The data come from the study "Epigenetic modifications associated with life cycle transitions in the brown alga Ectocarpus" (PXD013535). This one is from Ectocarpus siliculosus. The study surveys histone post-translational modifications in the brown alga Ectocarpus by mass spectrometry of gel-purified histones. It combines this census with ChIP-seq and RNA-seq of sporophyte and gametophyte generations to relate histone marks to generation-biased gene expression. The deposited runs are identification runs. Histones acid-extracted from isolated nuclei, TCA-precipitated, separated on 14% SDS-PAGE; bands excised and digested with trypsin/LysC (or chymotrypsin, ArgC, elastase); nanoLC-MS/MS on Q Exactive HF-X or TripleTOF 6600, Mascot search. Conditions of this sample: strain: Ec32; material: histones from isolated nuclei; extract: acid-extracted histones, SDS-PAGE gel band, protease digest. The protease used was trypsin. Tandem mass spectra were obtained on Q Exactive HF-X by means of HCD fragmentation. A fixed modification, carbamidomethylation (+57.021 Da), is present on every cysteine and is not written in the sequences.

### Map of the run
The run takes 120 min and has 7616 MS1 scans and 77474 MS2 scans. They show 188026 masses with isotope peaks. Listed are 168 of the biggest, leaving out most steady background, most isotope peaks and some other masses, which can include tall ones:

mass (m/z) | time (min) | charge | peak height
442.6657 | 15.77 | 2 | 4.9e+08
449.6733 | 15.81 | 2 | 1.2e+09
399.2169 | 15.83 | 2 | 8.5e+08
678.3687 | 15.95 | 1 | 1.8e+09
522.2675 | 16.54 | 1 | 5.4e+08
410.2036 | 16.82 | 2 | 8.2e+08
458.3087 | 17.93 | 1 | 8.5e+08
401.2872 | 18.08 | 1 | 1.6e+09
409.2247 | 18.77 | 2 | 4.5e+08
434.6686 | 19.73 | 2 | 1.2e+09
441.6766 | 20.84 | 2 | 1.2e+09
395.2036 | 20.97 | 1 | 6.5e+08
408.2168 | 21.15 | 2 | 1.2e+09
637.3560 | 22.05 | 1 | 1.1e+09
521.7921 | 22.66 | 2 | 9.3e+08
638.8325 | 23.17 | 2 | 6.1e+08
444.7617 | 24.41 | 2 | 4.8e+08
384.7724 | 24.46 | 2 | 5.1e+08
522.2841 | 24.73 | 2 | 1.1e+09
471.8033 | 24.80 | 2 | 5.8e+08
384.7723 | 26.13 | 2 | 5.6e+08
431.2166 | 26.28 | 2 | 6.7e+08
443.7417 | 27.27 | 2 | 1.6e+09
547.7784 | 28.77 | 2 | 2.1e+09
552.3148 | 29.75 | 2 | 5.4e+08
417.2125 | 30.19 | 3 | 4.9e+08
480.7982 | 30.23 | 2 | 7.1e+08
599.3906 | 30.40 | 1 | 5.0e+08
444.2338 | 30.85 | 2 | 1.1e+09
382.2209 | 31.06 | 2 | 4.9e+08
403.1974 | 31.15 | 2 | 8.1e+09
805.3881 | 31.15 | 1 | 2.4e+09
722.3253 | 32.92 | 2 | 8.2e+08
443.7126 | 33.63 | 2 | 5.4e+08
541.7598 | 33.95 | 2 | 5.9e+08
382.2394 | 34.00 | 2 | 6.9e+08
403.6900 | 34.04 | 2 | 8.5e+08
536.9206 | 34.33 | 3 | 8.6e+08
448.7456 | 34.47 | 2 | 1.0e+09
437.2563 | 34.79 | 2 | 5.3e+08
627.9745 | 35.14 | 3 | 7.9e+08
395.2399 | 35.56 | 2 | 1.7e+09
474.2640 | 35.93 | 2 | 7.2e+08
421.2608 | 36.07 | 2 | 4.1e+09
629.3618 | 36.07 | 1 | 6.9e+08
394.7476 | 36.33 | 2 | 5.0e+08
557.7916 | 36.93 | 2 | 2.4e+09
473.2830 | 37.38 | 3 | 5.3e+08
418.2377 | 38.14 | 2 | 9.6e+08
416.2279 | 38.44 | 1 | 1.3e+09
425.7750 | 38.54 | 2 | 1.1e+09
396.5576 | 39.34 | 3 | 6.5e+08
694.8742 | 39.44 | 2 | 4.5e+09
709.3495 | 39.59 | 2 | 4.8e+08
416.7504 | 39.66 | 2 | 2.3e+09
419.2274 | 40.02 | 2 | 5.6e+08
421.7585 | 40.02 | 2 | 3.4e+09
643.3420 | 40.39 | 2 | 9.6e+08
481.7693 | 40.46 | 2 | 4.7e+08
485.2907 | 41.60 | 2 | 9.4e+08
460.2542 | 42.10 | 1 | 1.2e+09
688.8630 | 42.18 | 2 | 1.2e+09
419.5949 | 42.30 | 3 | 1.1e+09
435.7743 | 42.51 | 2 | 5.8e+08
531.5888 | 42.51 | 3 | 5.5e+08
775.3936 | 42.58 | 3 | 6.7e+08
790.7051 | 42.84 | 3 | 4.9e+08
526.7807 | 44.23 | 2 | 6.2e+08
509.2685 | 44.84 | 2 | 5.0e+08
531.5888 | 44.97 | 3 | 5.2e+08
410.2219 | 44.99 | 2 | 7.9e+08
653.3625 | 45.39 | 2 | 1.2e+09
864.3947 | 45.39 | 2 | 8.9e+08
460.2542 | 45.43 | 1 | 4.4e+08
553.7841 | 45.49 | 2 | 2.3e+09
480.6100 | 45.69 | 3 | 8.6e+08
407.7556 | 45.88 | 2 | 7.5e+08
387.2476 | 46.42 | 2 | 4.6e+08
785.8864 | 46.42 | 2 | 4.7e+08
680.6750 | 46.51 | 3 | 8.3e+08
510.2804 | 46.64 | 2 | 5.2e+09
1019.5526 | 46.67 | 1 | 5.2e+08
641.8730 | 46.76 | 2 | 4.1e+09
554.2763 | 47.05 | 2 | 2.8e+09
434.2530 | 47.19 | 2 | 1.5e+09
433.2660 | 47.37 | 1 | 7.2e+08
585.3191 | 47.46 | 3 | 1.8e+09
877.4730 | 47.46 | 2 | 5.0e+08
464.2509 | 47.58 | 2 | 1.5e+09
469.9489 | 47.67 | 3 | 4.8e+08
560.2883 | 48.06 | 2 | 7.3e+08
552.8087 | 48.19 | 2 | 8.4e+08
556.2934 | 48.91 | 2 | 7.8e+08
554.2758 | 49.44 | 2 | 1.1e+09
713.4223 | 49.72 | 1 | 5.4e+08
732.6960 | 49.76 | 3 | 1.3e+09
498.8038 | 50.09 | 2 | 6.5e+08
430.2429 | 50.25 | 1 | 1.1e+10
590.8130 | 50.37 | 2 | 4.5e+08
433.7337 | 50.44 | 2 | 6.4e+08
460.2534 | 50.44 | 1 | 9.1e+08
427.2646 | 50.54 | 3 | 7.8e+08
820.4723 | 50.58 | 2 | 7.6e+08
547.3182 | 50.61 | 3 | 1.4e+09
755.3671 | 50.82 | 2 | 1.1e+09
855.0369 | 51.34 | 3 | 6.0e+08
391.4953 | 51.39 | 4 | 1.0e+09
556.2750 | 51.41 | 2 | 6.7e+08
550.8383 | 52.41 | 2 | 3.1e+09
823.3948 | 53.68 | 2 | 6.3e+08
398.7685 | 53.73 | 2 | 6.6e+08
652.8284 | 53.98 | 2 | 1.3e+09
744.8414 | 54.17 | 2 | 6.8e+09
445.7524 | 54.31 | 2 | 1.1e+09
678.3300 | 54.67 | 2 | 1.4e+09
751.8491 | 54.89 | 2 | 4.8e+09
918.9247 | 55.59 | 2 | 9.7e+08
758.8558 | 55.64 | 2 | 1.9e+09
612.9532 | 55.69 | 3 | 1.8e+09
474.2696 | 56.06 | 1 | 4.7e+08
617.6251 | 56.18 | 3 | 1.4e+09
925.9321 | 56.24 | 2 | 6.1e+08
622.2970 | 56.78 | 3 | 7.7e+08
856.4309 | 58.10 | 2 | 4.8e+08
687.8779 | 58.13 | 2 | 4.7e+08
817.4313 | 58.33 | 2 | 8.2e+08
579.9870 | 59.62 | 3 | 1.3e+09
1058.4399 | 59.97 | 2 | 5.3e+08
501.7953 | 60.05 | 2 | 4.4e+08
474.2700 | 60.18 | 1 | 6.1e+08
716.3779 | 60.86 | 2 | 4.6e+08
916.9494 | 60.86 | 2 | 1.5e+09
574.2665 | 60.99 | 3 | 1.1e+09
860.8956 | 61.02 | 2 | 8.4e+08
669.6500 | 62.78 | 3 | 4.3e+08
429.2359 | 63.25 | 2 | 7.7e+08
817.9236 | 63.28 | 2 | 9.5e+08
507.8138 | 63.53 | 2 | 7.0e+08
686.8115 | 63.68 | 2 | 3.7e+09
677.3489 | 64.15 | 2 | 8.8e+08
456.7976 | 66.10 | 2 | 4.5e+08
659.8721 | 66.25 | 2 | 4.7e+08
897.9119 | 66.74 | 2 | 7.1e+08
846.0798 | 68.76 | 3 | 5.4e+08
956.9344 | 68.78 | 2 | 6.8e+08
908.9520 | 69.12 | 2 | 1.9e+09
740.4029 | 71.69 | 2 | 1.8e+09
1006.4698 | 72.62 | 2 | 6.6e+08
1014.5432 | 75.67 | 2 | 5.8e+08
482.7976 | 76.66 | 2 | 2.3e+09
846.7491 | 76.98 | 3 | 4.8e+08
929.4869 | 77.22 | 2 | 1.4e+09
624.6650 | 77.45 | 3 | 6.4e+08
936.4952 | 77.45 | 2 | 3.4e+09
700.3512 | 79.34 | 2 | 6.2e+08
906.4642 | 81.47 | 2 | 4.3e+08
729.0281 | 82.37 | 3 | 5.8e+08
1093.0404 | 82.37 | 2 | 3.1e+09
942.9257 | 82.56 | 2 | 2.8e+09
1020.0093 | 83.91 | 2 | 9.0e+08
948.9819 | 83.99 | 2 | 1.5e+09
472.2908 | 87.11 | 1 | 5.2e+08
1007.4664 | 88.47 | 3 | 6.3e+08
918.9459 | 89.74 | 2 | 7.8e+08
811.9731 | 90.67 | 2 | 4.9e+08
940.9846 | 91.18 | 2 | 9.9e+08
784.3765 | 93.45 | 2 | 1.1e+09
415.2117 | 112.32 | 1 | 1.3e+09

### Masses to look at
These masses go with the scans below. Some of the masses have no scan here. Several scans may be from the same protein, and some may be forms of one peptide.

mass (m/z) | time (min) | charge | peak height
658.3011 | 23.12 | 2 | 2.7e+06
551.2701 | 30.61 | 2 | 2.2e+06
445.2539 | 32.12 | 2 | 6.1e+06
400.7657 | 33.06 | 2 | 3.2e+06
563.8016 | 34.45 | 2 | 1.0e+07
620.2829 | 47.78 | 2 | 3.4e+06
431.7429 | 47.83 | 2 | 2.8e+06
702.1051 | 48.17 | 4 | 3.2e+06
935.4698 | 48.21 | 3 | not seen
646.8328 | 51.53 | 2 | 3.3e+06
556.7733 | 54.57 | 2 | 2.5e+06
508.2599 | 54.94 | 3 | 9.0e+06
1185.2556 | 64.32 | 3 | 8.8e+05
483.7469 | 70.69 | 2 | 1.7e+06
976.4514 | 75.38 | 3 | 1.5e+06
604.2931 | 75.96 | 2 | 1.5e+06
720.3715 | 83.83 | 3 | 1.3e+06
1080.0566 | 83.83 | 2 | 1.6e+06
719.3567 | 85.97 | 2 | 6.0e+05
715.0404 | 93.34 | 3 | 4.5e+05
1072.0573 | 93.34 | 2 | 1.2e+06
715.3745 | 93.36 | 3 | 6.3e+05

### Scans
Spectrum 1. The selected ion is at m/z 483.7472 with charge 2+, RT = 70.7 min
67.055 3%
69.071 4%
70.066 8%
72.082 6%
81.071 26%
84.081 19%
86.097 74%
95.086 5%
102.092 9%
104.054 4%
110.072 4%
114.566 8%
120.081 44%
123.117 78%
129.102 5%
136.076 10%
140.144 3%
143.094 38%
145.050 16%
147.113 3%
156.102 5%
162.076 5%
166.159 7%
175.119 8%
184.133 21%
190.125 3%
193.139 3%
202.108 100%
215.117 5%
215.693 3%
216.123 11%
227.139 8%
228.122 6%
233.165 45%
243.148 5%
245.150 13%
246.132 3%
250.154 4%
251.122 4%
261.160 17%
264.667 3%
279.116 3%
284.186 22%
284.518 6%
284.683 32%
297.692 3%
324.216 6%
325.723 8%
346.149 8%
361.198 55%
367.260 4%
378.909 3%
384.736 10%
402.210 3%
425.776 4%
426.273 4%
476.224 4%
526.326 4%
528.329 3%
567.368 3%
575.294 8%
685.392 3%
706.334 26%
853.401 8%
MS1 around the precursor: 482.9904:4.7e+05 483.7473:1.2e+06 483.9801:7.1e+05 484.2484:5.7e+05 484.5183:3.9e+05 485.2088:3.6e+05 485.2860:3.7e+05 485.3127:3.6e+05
Interpretation: IFMVDWR
Estimated probability: 99%
Fragment annotation: 72.082 is Imm-V, 86.097 is Imm-L/I, 104.054 is Imm-M, 120.081 is Imm-F, 175.119 is y_1, 233.165 is a_2, 243.148 is b_2-H2O, 261.160 is b_2, 361.198 is y_2, 476.224 is y_3, 575.294 is y_4, 706.334 is y_5, 853.401 is y_6

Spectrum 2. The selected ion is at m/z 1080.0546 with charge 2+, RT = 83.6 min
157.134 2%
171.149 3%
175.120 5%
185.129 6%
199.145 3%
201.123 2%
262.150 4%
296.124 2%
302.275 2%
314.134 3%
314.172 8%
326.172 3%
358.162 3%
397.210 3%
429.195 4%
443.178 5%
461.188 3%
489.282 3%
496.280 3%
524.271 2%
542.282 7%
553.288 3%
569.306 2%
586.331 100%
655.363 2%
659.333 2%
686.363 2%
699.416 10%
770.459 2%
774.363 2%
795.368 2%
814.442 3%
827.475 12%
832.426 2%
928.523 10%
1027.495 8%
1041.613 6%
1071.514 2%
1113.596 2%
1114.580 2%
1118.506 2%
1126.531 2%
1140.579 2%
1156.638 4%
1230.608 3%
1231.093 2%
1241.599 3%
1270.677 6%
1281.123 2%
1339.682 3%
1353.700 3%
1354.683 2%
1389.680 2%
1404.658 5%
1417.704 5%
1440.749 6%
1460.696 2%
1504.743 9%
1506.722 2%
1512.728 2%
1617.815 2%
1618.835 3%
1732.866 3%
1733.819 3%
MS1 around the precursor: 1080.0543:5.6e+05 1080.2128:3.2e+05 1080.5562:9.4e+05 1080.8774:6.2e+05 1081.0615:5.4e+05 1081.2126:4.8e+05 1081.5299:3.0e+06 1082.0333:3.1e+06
Interpretation: LAELDLSM[Oxidation]NDLTGAIPGGLSR
Estimated probability: 99%
Fragment annotation: 157.134 is a_2, 175.120 is y_1, 185.129 is b_2, 201.123 is LS internal, 262.150 is y_2, 314.172 is b_3, 358.162 is ELD internal, 429.195 is AELD internal, 489.282 is y_5, 524.271 is b_5-H2O, 542.282 is b_5, 569.306 is y_6-NH3, 586.331 is y_6, 655.363 is b_6, 699.416 is y_7, 770.459 is y_8, 827.475 is y_9, 928.523 is y_10, 1041.613 is y_11, 1118.506 is b_10, 1156.638 is y_12, 1270.677 is y_13, 1389.680 is b_13, 1417.704 is y_14, 1440.749 is y_15-CH4SO, 1460.696 is b_14, 1504.743 is y_15, 1617.815 is y_16, 1732.866 is y_17

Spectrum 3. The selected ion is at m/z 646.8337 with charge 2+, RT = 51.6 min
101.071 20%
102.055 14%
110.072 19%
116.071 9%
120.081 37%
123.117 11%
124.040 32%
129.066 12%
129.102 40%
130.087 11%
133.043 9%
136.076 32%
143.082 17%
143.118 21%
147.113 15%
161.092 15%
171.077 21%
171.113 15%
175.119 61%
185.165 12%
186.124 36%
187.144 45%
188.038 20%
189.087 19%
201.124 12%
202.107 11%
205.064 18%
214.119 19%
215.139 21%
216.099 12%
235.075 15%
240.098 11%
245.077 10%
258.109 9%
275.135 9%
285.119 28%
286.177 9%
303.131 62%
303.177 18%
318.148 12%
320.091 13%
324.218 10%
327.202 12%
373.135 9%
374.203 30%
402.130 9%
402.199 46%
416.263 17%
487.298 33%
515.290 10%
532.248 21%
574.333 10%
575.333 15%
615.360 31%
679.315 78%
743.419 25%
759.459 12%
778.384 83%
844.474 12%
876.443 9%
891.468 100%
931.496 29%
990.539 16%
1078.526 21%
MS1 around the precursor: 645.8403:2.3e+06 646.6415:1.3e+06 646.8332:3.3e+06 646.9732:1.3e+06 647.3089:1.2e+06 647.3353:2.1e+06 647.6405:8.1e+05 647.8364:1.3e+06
Interpretation: STNVLVFENNR
Estimated probability: 99%
Fragment annotation: 102.055 is Imm-E, 120.081 is Imm-F, 161.092 is a_2, 171.077 is b_2-H2O, 175.119 is y_1, 186.124 is NV-CO internal, 189.087 is b_2, 214.119 is NV internal, 216.099 is TN internal, 275.135 is a_3, 285.119 is b_3-H2O, 303.131 is b_3, 327.202 is NVL internal, 374.203 is a_4, 402.199 is b_4, 532.248 is y_4, 679.315 is y_5, 778.384 is y_6, 891.468 is y_7, 990.539 is y_8
Probable second peptide in the scan: GM[Oxidation]DEQLGIM[Oxidation]STQQALQR [z=3] - 205.064 is b_2, 303.177 is y_2, 320.091 is b_3, 416.263 is y_3, 487.298 is y_4, 615.360 is y_5, 743.419 is y_6, 931.496 is y_8, 1078.526 is y_9

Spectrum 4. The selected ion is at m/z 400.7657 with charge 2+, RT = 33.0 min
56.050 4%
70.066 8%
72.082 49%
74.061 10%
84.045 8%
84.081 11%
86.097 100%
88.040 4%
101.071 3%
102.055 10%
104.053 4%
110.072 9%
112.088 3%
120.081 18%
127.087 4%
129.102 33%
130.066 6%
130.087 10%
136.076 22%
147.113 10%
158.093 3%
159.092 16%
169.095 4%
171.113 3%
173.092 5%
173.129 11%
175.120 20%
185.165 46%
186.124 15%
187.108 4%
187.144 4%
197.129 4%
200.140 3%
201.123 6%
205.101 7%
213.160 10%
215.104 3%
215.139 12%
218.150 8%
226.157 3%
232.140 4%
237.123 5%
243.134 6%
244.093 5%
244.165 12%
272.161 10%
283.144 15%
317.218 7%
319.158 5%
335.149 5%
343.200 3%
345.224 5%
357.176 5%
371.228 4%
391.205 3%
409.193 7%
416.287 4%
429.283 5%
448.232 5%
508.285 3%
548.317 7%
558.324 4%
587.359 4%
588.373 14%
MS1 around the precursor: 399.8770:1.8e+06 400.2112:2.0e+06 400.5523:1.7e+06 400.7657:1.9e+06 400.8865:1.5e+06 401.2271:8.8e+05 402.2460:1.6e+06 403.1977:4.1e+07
Interpretation: VITAVVAK
Estimated probability: 90%
Fragment annotation: 72.082 is Imm-V, 74.061 is Imm-T, 84.081 is Imm-K-NH3, 86.097 is Imm-L/I, 129.102 is y_1-H2O, 130.087 is y_1-NH3, 147.113 is y_1, 171.113 is AV internal, 173.092 is TA internal, 185.165 is a_2, 187.144 is IT-CO internal, 197.129 is IT-H2O internal, 200.140 is y_2-H2O, 201.123 is y_2-NH3, 213.160 is b_2, 215.139 is IT internal, 218.150 is y_2, 244.165 is y_5++, 272.161 is TAV internal, 317.218 is y_3, 371.228 is TAVV internal, 416.287 is y_4, 588.373 is y_6

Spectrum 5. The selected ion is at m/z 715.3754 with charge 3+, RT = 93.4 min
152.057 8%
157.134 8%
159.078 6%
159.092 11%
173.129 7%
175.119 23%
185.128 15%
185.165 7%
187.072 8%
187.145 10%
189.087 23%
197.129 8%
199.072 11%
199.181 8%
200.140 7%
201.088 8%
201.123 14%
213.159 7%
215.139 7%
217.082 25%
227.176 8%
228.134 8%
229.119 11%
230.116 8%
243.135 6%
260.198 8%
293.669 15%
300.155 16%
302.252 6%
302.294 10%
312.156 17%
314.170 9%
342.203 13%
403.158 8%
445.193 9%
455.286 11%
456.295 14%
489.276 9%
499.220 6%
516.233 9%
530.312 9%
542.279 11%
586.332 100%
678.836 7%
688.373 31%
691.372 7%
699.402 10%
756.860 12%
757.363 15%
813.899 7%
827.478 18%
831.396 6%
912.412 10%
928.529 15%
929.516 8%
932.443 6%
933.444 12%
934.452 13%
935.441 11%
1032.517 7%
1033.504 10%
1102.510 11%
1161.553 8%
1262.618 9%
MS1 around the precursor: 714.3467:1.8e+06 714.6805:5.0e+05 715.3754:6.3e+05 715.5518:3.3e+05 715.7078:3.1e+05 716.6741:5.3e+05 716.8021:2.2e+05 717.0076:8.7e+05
Interpretation: LAELDLSMNDLTGAIPGGLSR as its M+1 isotope
Estimated probability: 99%
Fragment annotation: 157.134 is a_2, 175.119 is y_1, 185.128 is b_2, 228.134 is GGL internal, 293.669 is y_6++, 314.170 is b_3, 342.203 is LDL internal, 489.276 is y_5, 542.279 is b_5, 586.332 is y_6, 699.402 is y_7, 827.478 is y_9, 928.529 is y_10, 1102.510 is b_10

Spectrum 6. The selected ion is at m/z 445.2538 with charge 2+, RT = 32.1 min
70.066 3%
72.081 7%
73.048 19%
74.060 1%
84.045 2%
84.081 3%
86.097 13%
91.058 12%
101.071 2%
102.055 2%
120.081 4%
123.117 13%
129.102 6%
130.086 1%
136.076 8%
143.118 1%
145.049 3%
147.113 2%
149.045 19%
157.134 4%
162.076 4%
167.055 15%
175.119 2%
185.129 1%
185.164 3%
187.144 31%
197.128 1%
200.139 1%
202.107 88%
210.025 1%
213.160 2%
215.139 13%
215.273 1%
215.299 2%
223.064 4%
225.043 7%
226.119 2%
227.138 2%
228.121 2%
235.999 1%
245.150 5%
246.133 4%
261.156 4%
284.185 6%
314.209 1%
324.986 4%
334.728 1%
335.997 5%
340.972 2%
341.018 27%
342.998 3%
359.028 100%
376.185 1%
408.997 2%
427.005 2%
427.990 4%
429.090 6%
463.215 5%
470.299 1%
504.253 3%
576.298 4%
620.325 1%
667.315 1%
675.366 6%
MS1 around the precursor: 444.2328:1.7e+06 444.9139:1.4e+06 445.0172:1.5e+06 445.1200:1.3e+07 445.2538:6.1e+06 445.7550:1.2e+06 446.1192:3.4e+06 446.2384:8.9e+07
Interpretation: TLVLSDNK
Estimated probability: 99%
Fragment annotation: 72.081 is Imm-V, 74.060 is a_1, 84.081 is Imm-K-NH3, 86.097 is Imm-L/I, 129.102 is y_1-H2O, 130.086 is y_1-NH3, 147.113 is y_1, 187.144 is a_2, 197.128 is b_2-H2O, 215.139 is b_2, 261.156 is y_2, 314.209 is b_3, 376.185 is y_3, 463.215 is y_4, 576.298 is y_5, 675.366 is y_6

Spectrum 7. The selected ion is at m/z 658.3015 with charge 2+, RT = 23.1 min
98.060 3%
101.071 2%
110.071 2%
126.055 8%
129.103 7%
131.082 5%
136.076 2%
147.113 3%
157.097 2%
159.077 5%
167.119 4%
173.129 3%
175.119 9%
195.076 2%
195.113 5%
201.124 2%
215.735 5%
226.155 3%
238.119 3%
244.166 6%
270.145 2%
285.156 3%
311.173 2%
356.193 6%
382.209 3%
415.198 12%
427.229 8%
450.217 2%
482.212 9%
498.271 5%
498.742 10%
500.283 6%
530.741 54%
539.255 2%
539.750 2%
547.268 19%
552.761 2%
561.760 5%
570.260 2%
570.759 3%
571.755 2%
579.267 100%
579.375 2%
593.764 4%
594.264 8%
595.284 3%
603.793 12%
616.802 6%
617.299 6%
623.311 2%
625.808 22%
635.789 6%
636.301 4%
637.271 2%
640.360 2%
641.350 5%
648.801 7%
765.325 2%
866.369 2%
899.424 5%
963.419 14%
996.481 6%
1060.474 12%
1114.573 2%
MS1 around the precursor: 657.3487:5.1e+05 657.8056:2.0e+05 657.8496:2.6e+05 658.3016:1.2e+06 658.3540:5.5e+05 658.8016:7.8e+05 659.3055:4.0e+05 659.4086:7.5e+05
Interpretation: ASPPPTQAEM[Oxidation]DR
Estimated probability: 99%
Fragment annotation: 101.071 is Imm-Q, 131.082 is a_2, 159.077 is b_2, 167.119 is PP-CO internal, 175.119 is y_1, 195.113 is PP internal, 238.119 is b_3-H2O, 450.217 is y_8-CH4SO++, 482.212 is y_8++, 498.742 is y_9-CH4SO++, 530.741 is y_9++, 547.268 is y_10-CH4SO++, 570.260 is y_10-H2O++, 570.759 is y_10-NH3++, 579.267 is y_10++, 765.325 is y_6, 866.369 is y_7, 899.424 is y_8-CH4SO, 963.419 is y_8, 996.481 is y_9-CH4SO, 1060.474 is y_9

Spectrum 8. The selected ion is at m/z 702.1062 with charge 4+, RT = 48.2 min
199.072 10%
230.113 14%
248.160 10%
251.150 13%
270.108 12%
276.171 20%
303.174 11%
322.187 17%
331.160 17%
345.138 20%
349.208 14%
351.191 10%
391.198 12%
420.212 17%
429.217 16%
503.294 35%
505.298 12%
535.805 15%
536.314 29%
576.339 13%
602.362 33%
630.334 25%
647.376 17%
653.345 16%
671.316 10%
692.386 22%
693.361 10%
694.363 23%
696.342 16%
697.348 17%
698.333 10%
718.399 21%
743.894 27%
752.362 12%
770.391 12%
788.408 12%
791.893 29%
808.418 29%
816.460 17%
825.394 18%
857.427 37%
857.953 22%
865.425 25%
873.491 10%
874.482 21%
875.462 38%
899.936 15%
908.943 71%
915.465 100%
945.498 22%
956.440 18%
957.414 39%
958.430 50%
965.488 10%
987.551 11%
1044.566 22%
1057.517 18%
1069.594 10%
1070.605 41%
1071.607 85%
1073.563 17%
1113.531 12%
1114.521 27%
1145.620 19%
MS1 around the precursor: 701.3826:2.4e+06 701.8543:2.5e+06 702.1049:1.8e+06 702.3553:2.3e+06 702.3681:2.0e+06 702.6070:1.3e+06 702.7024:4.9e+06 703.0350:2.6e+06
Interpretation: IHAPPGGASSISFGDQHTGPTAAAAGVTTK as its M+1 isotope
Estimated probability: 99%
Fragment annotation: 248.160 is y_2, 251.150 is b_2, 322.187 is b_3, 349.208 is y_3, 351.191 is b_8++, 429.217 is b_10-H2O++, 505.298 is y_5, 576.339 is y_6, 630.334 is b_7, 647.376 is y_7, 696.342 is b_22+++, 697.348 is prec-H2O++++, 718.399 is y_8, 770.391 is b_9-H2O, 788.408 is b_9, 791.893 is y_17++, 857.427 is b_10-H2O, 865.425 is y_18++, 899.936 is y_19-H2O++, 908.943 is y_19++, 965.488 is y_20++, 987.551 is y_11, 1044.566 is y_12, 1145.620 is y_13

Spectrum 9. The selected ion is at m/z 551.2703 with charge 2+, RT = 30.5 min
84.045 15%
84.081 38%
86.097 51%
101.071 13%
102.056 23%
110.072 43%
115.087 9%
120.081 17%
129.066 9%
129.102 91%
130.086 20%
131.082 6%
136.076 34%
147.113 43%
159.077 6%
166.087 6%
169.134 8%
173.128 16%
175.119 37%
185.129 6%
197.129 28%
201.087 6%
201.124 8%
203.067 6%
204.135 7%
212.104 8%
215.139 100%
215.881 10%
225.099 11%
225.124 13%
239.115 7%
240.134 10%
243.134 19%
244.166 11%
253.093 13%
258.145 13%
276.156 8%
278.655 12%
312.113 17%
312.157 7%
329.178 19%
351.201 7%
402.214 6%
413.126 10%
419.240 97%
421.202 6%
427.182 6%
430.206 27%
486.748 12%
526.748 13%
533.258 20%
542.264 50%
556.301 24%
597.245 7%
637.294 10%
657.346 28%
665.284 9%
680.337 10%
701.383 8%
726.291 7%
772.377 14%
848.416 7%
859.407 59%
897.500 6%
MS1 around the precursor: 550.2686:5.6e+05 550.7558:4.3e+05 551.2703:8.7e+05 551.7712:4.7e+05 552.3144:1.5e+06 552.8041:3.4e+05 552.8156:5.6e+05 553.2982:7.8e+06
Interpretation: ELSDTHPFR
Estimated probability: 99%
Fragment annotation: 84.045 is Imm-E-H2O, 86.097 is Imm-L/I, 102.056 is a_1, 110.072 is Imm-H, 120.081 is Imm-F, 173.128 is LS-CO internal, 175.119 is y_1, 201.124 is LS internal, 203.067 is SD internal, 215.139 is a_2, 225.124 is b_2-H2O, 239.115 is TH internal, 243.134 is b_2, 278.655 is y_4++, 312.157 is b_3-H2O, 329.178 is y_5++, 402.214 is y_3-NH3, 419.240 is y_3, 421.202 is y_7-H2O++, 427.182 is b_4-H2O, 430.206 is y_7++, 486.748 is y_8++, 542.264 is prec-H2O++, 556.301 is y_4, 657.346 is y_5, 665.284 is b_6-H2O, 772.377 is y_6, 859.407 is y_7

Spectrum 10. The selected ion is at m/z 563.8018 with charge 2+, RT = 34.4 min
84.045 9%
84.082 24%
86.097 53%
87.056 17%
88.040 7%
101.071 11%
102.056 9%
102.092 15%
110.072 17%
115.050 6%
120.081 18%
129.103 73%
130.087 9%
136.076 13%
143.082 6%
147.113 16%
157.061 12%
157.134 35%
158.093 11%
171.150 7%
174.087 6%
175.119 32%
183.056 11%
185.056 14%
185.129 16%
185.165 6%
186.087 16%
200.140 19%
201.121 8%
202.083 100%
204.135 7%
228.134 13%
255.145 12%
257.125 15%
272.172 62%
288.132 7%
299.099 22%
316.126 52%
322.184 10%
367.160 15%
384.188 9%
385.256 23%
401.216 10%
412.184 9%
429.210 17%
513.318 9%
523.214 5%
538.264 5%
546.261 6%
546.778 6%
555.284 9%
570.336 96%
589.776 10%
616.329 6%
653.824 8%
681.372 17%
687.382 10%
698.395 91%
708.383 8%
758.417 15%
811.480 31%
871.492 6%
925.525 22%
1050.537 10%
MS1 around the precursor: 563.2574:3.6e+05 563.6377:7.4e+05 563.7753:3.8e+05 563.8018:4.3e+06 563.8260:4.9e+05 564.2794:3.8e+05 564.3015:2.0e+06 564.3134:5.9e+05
Interpretation: SNNLQGQLPR
Estimated probability: 99%
Fragment annotation: 84.045 is Imm-Q-NH3, 86.097 is Imm-L/I, 87.056 is Imm-N, 101.071 is Imm-Q, 158.093 is y_1-NH3, 174.087 is a_2, 175.119 is y_1, 185.056 is b_2-NH3, 186.087 is QG internal, 200.140 is NL-CO internal, 202.083 is b_2, 228.134 is NL internal, 255.145 is y_2-NH3, 272.172 is y_2, 288.132 is a_3, 299.099 is b_3-NH3, 316.126 is b_3, 385.256 is y_3, 401.216 is a_4, 412.184 is b_4-NH3, 429.210 is b_4, 513.318 is y_4, 555.284 is prec-NH3++, 570.336 is y_5, 681.372 is y_6-NH3, 698.395 is y_6, 811.480 is y_7, 925.525 is y_8

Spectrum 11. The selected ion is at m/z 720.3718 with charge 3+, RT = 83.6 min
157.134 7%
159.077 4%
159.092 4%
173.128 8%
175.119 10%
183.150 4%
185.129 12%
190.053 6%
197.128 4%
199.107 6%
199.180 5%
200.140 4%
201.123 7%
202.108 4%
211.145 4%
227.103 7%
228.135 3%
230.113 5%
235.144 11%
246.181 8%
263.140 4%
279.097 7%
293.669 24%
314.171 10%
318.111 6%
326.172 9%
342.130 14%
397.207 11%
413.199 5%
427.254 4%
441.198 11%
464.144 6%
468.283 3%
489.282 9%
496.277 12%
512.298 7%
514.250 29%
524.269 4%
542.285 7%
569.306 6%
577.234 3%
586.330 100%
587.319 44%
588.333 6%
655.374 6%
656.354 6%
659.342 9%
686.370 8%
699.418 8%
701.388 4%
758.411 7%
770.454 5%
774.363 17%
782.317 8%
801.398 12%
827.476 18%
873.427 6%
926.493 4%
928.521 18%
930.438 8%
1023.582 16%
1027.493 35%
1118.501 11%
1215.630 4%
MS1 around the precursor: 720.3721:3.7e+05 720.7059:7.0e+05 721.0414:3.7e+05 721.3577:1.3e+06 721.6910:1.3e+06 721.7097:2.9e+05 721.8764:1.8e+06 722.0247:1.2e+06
The same neutral mass as scan 2, in a different charge state and at about the same time. The peaks in common include scan 2's b_10, y_1, y_5, y_6, y_7, y_8, y_9 and y_10.
Interpretation: LAELDLSM[Oxidation]NDLTGAIPGGLSR
Estimated probability: 99%
Fragment annotation: 157.134 is a_2, 159.077 is TG internal, 173.128 is LS-CO internal, 175.119 is y_1, 183.150 is IP-CO internal, 185.129 is b_2, 201.123 is LS internal, 211.145 is IP internal, 228.135 is GGL internal, 230.113 is TGA internal, 293.669 is y_6++, 314.171 is b_3, 427.254 is b_4, 464.144 is SM[Oxidation]ND internal, 489.282 is y_5, 512.298 is y_11-H2O++, 524.269 is b_5-H2O, 542.285 is b_5, 569.306 is y_6-NH3, 586.330 is y_6, 655.374 is b_6, 699.418 is y_7, 770.454 is y_8, 827.476 is y_9, 928.521 is y_10, 1118.501 is b_10

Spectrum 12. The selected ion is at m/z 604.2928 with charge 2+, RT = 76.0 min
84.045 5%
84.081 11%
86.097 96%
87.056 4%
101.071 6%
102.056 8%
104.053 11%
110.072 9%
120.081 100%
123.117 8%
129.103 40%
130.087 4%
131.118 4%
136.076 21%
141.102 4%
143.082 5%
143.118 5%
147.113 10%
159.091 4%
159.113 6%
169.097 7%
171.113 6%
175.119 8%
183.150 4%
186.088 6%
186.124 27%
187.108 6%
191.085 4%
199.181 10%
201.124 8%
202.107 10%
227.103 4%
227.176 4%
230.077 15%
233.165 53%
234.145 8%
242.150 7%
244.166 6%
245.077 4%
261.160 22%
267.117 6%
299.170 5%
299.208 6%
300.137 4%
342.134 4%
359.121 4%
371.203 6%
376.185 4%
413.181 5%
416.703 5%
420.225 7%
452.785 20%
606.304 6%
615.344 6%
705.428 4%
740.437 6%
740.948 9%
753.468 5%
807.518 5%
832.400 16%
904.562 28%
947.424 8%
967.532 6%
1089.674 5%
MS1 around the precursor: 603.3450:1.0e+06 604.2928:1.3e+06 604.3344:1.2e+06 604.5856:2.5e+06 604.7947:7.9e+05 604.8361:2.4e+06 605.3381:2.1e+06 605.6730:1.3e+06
Interpretation: FLDPEWWSK
Estimated probability: 99%
Fragment annotation: 84.045 is Imm-E-H2O, 84.081 is Imm-K-NH3, 86.097 is Imm-L/I, 102.056 is Imm-E, 120.081 is Imm-F, 129.103 is y_1-H2O, 130.087 is y_1-NH3, 147.113 is y_1, 159.091 is Imm-W, 227.103 is PE internal, 233.165 is a_2, 234.145 is y_2, 261.160 is b_2, 376.185 is b_3, 413.181 is PEW internal, 416.703 is y_6++, 420.225 is y_3, 606.304 is y_4, 832.400 is y_6, 947.424 is y_7

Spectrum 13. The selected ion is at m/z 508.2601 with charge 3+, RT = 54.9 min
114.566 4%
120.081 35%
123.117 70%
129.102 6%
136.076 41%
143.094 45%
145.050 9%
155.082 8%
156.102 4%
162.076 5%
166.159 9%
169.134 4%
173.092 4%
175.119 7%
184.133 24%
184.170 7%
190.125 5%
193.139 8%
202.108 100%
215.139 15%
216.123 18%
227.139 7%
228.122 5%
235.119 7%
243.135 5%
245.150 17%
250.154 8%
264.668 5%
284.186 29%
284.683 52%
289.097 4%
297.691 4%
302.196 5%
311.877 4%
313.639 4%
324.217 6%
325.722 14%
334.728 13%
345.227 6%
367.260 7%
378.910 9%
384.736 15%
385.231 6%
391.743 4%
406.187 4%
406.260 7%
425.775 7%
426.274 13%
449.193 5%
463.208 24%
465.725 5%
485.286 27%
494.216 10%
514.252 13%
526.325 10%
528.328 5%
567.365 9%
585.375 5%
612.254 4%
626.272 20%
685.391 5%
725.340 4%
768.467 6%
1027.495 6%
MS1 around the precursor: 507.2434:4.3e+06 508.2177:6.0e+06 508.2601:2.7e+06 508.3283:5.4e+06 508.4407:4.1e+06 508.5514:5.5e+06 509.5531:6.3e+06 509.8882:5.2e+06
Interpretation: LEGPVPHEFGDLGR
Estimated probability: 90%
Fragment annotation: 120.081 is Imm-F, 175.119 is y_1, 215.139 is a_2, 243.135 is b_2, 345.227 is y_3, 465.725 is y_8++, 514.252 is y_9++, 1027.495 is y_9

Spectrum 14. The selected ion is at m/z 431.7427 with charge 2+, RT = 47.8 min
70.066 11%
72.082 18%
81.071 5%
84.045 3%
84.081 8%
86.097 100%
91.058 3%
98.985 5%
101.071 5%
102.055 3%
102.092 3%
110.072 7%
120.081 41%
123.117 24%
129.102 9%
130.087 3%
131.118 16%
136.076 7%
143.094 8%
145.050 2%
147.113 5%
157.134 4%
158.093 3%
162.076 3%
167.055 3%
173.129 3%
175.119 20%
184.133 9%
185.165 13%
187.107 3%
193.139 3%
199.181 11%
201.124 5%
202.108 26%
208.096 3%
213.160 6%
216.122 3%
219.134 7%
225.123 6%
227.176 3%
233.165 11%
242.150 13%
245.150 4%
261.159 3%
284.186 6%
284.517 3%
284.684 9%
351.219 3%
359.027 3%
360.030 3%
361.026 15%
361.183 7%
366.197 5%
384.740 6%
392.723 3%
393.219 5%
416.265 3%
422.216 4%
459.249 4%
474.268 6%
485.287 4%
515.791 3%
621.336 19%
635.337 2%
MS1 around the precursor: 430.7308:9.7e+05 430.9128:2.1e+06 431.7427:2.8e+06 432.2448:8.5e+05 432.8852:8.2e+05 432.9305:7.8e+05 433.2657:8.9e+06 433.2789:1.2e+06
Interpretation: LQFLGER
Estimated probability: 50%
Fragment annotation: 84.045 is Imm-E-H2O, 86.097 is Imm-L/I, 101.071 is Imm-Q, 102.055 is Imm-E, 120.081 is Imm-F, 158.093 is y_1-NH3, 175.119 is y_1, 225.123 is b_2-NH3, 242.150 is b_2, 361.183 is y_3, 366.197 is y_6-H2O++, 474.268 is y_4, 621.336 is y_5

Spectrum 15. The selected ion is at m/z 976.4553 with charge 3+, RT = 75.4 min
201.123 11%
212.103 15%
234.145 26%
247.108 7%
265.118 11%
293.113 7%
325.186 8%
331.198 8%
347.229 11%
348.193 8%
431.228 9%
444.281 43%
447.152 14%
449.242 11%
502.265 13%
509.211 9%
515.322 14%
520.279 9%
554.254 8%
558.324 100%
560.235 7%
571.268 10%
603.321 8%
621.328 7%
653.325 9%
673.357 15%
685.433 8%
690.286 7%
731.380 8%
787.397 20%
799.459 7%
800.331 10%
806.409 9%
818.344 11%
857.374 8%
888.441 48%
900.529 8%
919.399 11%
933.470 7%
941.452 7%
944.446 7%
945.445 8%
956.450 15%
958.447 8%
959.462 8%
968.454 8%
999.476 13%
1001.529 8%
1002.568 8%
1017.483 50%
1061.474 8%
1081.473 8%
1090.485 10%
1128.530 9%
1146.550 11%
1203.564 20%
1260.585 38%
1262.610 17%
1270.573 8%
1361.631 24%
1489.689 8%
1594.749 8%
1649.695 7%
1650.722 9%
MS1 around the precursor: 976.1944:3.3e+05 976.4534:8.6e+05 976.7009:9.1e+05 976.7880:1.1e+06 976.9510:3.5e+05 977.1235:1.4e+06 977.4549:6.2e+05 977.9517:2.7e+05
Interpretation: ALYTATQGPGWYEQTGWETNDPNLSK
Estimated probability: 99%
Fragment annotation: 201.123 is LS internal, 212.103 is PN internal, 234.145 is y_2, 247.108 is YT-H2O internal, 265.118 is YT internal, 293.113 is YE internal, 325.186 is PNL internal, 347.229 is y_3, 348.193 is b_3, 431.228 is b_4-H2O, 449.242 is b_4, 502.265 is b_5-H2O, 520.279 is b_5, 558.324 is y_5, 603.321 is b_6-H2O, 621.328 is b_6, 673.357 is y_6, 731.380 is b_7-H2O, 787.397 is y_7, 806.409 is b_8, 888.441 is y_8, 999.476 is y_9-H2O, 1017.483 is y_9, 1061.474 is y_18++, 1081.473 is y_19-NH3++, 1146.550 is b_11, 1203.564 is y_10, 1260.585 is y_11, 1361.631 is y_12, 1489.689 is y_13, 1650.722 is b_15-NH3

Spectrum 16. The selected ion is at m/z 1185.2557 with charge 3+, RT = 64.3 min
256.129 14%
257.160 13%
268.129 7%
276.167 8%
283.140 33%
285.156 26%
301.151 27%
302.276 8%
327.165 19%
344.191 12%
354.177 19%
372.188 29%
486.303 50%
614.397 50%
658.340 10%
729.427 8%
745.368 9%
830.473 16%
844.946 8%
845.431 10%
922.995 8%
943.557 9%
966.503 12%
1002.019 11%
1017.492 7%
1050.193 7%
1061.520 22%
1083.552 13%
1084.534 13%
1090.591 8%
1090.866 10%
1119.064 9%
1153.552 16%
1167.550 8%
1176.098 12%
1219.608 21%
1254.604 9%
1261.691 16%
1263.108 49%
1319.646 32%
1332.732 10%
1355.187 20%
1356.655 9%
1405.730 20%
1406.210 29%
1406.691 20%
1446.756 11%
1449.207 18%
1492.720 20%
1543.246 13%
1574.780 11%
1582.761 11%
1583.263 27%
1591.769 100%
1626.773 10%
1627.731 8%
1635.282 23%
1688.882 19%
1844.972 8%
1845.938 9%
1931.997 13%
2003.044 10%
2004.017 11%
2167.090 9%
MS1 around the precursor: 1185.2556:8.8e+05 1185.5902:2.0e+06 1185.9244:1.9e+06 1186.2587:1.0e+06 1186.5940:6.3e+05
Interpretation: AAAASPTSSTALSSNAYASGVNQNAGNFLTDKPITR
Estimated probability: 99%
Fragment annotation: 256.129 is ASP internal, 257.160 is a_4, 276.167 is y_2, 285.156 is b_4, 301.151 is AAAS internal, 327.165 is AASP internal, 344.191 is a_5, 354.177 is b_5-H2O, 372.188 is b_5, 486.303 is y_4, 614.397 is y_5, 729.427 is y_6, 830.473 is y_7, 844.946 is y_15++, 922.995 is y_17++, 943.557 is y_8, 966.503 is y_18++, 1002.019 is y_19++, 1083.552 is y_20++, 1119.064 is y_21++, 1176.098 is y_22++, 1219.608 is y_23++, 1254.604 is y_24-NH3++, 1261.691 is y_11, 1263.108 is y_24++, 1319.646 is y_25++, 1332.732 is y_12, 1355.187 is y_26++, 1405.730 is y_27++, 1446.756 is y_13, 1449.207 is y_28++, 1492.720 is y_29++, 1543.246 is y_30++, 1582.761 is y_31-H2O++, 1583.263 is b_33++, 1591.769 is y_31++, 1626.773 is y_32-NH3++, 1635.282 is y_32++, 1688.882 is y_15, 1844.972 is y_17, 1931.997 is y_18, 2003.044 is y_19

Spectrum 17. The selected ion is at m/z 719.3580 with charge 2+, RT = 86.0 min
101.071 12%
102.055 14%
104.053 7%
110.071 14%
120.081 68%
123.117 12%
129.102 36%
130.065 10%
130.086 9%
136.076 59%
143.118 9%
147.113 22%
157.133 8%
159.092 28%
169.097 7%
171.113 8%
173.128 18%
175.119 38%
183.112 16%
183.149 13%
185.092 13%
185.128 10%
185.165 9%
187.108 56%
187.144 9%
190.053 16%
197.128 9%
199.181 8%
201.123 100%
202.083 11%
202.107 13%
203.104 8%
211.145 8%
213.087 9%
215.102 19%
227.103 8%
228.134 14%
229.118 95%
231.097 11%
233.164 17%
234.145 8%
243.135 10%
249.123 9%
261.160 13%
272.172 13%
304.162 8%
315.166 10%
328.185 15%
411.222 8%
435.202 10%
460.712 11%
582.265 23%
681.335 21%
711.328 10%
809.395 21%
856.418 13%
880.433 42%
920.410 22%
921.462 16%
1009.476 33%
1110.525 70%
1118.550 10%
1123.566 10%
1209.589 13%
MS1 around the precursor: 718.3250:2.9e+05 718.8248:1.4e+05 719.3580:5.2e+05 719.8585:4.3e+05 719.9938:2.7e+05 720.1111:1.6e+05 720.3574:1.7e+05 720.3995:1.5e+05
Interpretation: DLVTEAQVFMER
Estimated probability: 99%
Fragment annotation: 101.071 is Imm-Q, 102.055 is Imm-E, 104.053 is Imm-M, 120.081 is Imm-F, 175.119 is y_1, 201.123 is a_2, 203.104 is TE-CO internal, 213.087 is TE-H2O internal, 228.134 is QV internal, 229.118 is b_2, 231.097 is TE internal, 304.162 is y_2, 328.185 is b_3, 411.222 is b_4-H2O, 435.202 is y_3, 582.265 is y_4, 681.335 is y_5, 809.395 is y_6, 880.433 is y_7, 1009.476 is y_8, 1110.525 is y_9, 1209.589 is y_10

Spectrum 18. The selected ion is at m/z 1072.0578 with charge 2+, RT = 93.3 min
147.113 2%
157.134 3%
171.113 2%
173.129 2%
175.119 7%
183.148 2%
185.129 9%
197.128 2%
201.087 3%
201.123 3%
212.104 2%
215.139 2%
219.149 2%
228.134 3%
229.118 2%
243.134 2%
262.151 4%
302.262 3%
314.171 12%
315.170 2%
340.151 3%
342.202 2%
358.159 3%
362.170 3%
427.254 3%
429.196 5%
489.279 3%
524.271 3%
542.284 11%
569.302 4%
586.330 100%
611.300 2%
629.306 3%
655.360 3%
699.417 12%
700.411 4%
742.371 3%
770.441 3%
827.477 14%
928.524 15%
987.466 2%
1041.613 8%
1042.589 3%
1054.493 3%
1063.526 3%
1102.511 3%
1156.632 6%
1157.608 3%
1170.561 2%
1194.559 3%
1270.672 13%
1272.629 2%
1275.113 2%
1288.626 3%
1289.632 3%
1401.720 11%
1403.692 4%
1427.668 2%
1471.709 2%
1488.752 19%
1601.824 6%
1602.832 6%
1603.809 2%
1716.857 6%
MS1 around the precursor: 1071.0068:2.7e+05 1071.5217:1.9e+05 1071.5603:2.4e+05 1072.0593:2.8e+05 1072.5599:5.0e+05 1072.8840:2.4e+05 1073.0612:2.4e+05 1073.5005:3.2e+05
Compared with scan 11, this peptide measures about 15.99 Da lighter. The peaks in common include that scan's b_6, y_1, y_5, y_6, y_7, y_8, y_9 and y_10. Shifted by that mass: that scan's b_10 to 1102.511.
Interpretation: LAELDLSMNDLTGAIPGGLSR
Estimated probability: 99%
Fragment annotation: 157.134 is a_2, 171.113 is GL internal, 173.129 is LS-CO internal, 175.119 is y_1, 185.129 is b_2, 197.128 is LT-H2O internal, 201.087 is AE internal, 201.123 is LS internal, 212.104 is PGG internal, 215.139 is LT internal, 228.134 is GGL internal, 229.118 is LD internal, 243.134 is EL internal, 262.151 is y_2, 314.171 is b_3, 340.151 is ELD-H2O internal, 342.202 is LDL internal, 358.159 is ELD internal, 427.254 is b_4, 429.196 is AELD internal, 489.279 is y_5, 524.271 is b_5-H2O, 542.284 is b_5, 569.302 is y_6-NH3, 586.330 is y_6, 655.360 is b_6, 699.417 is y_7, 770.441 is y_8, 827.477 is y_9, 928.524 is y_10, 987.466 is b_9, 1041.613 is y_11, 1063.526 is prec-NH3++, 1102.511 is b_10, 1156.632 is y_12, 1270.672 is y_13, 1401.720 is y_14, 1427.668 is b_14-NH3, 1471.709 is y_15-NH3, 1488.752 is y_15, 1601.824 is y_16, 1602.832 is y_16 13C, 1716.857 is y_17

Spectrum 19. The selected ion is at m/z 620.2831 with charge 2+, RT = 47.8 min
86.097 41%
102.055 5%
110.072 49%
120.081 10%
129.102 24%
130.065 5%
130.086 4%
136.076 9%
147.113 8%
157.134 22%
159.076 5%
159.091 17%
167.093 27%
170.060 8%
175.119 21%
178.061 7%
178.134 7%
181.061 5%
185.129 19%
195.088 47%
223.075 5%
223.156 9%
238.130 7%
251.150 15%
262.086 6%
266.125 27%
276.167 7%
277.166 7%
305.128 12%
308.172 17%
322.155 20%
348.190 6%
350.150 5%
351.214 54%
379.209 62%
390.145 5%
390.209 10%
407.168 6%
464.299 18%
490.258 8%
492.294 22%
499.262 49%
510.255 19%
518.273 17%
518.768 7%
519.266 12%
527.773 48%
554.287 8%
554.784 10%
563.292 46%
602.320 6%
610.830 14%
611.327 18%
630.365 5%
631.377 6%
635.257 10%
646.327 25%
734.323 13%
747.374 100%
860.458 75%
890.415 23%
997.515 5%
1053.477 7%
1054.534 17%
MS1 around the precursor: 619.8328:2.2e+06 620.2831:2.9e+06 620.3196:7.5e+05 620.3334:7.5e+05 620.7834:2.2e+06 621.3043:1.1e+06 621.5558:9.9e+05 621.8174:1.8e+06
Interpretation: WYGVVCGEGGR
Estimated probability: 90%
Fragment annotation: 102.055 is Imm-E, 136.076 is Imm-Y, 159.091 is Imm-W, 175.119 is y_1, 322.155 is a_2, 350.150 is b_2, 407.168 is b_3, 635.257 is y_6, 734.323 is y_7, 890.415 is y_9, 1053.477 is y_10

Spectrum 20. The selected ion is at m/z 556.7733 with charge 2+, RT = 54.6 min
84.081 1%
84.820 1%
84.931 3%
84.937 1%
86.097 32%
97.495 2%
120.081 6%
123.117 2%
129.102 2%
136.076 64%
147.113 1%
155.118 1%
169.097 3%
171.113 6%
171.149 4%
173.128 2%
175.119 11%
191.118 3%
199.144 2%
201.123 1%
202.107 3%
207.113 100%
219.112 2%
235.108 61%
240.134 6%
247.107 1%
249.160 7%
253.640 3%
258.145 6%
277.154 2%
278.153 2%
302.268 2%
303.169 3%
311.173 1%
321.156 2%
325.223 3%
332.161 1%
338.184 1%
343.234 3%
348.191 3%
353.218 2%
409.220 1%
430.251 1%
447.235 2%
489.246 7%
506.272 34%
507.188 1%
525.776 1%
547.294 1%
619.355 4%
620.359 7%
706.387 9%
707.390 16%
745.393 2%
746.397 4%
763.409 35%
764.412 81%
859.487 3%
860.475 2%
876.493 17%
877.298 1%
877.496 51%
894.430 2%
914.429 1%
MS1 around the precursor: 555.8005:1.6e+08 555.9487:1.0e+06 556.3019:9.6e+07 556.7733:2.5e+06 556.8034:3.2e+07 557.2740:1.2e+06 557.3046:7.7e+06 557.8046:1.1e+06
Interpretation: unidentified
Several fragments fit a peptide of similar m/z: AYLGSLPAYR [z=2] - 175.119 is y_1, 235.108 is b_2, 338.184 is y_2, 348.191 is b_3, 409.220 is y_3, 506.272 is y_4, 619.355 is y_5, 706.387 is y_6, 763.409 is y_7, 876.493 is y_8

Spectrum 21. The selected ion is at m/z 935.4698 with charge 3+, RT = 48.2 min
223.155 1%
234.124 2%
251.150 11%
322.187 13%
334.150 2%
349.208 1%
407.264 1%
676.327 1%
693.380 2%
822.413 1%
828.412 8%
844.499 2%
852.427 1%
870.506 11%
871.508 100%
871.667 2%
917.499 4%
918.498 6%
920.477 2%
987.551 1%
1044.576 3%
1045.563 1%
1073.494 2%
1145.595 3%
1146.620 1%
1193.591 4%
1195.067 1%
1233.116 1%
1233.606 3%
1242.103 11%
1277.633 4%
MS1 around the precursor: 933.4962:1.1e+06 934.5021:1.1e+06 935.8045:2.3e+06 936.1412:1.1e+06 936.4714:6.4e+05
Interpretation: IHAPPGGASSISFGDQHTGPTAAAAGVTTK
Estimated probability: 60%
Fragment annotation: 223.155 is a_2, 251.150 is b_2, 322.187 is b_3, 349.208 is y_3, 828.412 is y_27+++, 987.551 is y_11, 1044.576 is y_12, 1145.595 is y_13, 1193.591 is y_26++, 1233.116 is y_27-H2O++, 1233.606 is y_27-NH3++, 1242.103 is y_27++, 1277.633 is y_28++

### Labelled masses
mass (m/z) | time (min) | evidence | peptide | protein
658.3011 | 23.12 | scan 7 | ASPPPTQAEM[Oxidation]DR | LRR-PK
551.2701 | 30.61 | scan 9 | ELSDTHPFR | LRR-PK
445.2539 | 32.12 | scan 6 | TLVLSDNK | LRR-PK
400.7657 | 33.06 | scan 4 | VITAVVAK | LRR-PK
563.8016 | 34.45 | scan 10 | SNNLQGQLPR | LRR-PK
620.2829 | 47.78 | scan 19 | WYGVVCGEGGR | LRR-PK
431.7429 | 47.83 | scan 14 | LQFLGER (only a guess) | LRR-PK, if the peptide is right
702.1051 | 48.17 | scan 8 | IHAPPGGASSISFGDQHTGPTAAAAGVTTK as its M+1 isotope | Uncharacterized protein (D7FW98)
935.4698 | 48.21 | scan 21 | IHAPPGGASSISFGDQHTGPTAAAAGVTTK (uncertain) | Uncharacterized protein (D7FW98), if the peptide is right
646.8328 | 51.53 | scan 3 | STNVLVFENNR | LRR-PK
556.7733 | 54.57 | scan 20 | no label | -
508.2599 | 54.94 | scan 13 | LEGPVPHEFGDLGR | LRR-PK
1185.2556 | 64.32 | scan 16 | AAAASPTSSTALSSNAYASGVNQNAGNFLTDKPITR | Uncharacterized protein (D7FW98)
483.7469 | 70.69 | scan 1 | IFMVDWR | LRR-PK
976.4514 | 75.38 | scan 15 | ALYTATQGPGWYEQTGWETNDPNLSK | LRR-PK
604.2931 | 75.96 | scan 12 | FLDPEWWSK | LRR-PK
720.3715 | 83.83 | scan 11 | LAELDLSM[Oxidation]NDLTGAIPGGLSR | LRR-PK
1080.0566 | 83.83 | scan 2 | LAELDLSM[Oxidation]NDLTGAIPGGLSR | LRR-PK
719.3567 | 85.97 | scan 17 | DLVTEAQVFMER | LRR-PK
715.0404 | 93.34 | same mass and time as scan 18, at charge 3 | LAELDLSMNDLTGAIPGGLSR | LRR-PK
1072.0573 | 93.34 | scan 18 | LAELDLSMNDLTGAIPGGLSR | LRR-PK
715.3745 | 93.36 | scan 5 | LAELDLSMNDLTGAIPGGLSR as its M+1 isotope | LRR-PK

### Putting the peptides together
- Scans 1, 2, 3, 4, 5, 6, 7, 9, 10, 11, 12, 13, 15, 17, 18 and 19: 13 peptides of Leucine Rich Repeat Protein Kinase (LRR-PK, D7FM46). These scans cover residues 21-41, 264-274, 344-351, 476-512, 520-529, 539-581, 611-626 and 631-642 of its 866 residues. Scan 14 may belong here too.
- Scans 8 and 16: 2 peptides of Uncharacterized protein (Esi_0003_0332, D7FW98). These scans cover residues 23-88 of its 204 residues. Scan 21 may belong here too.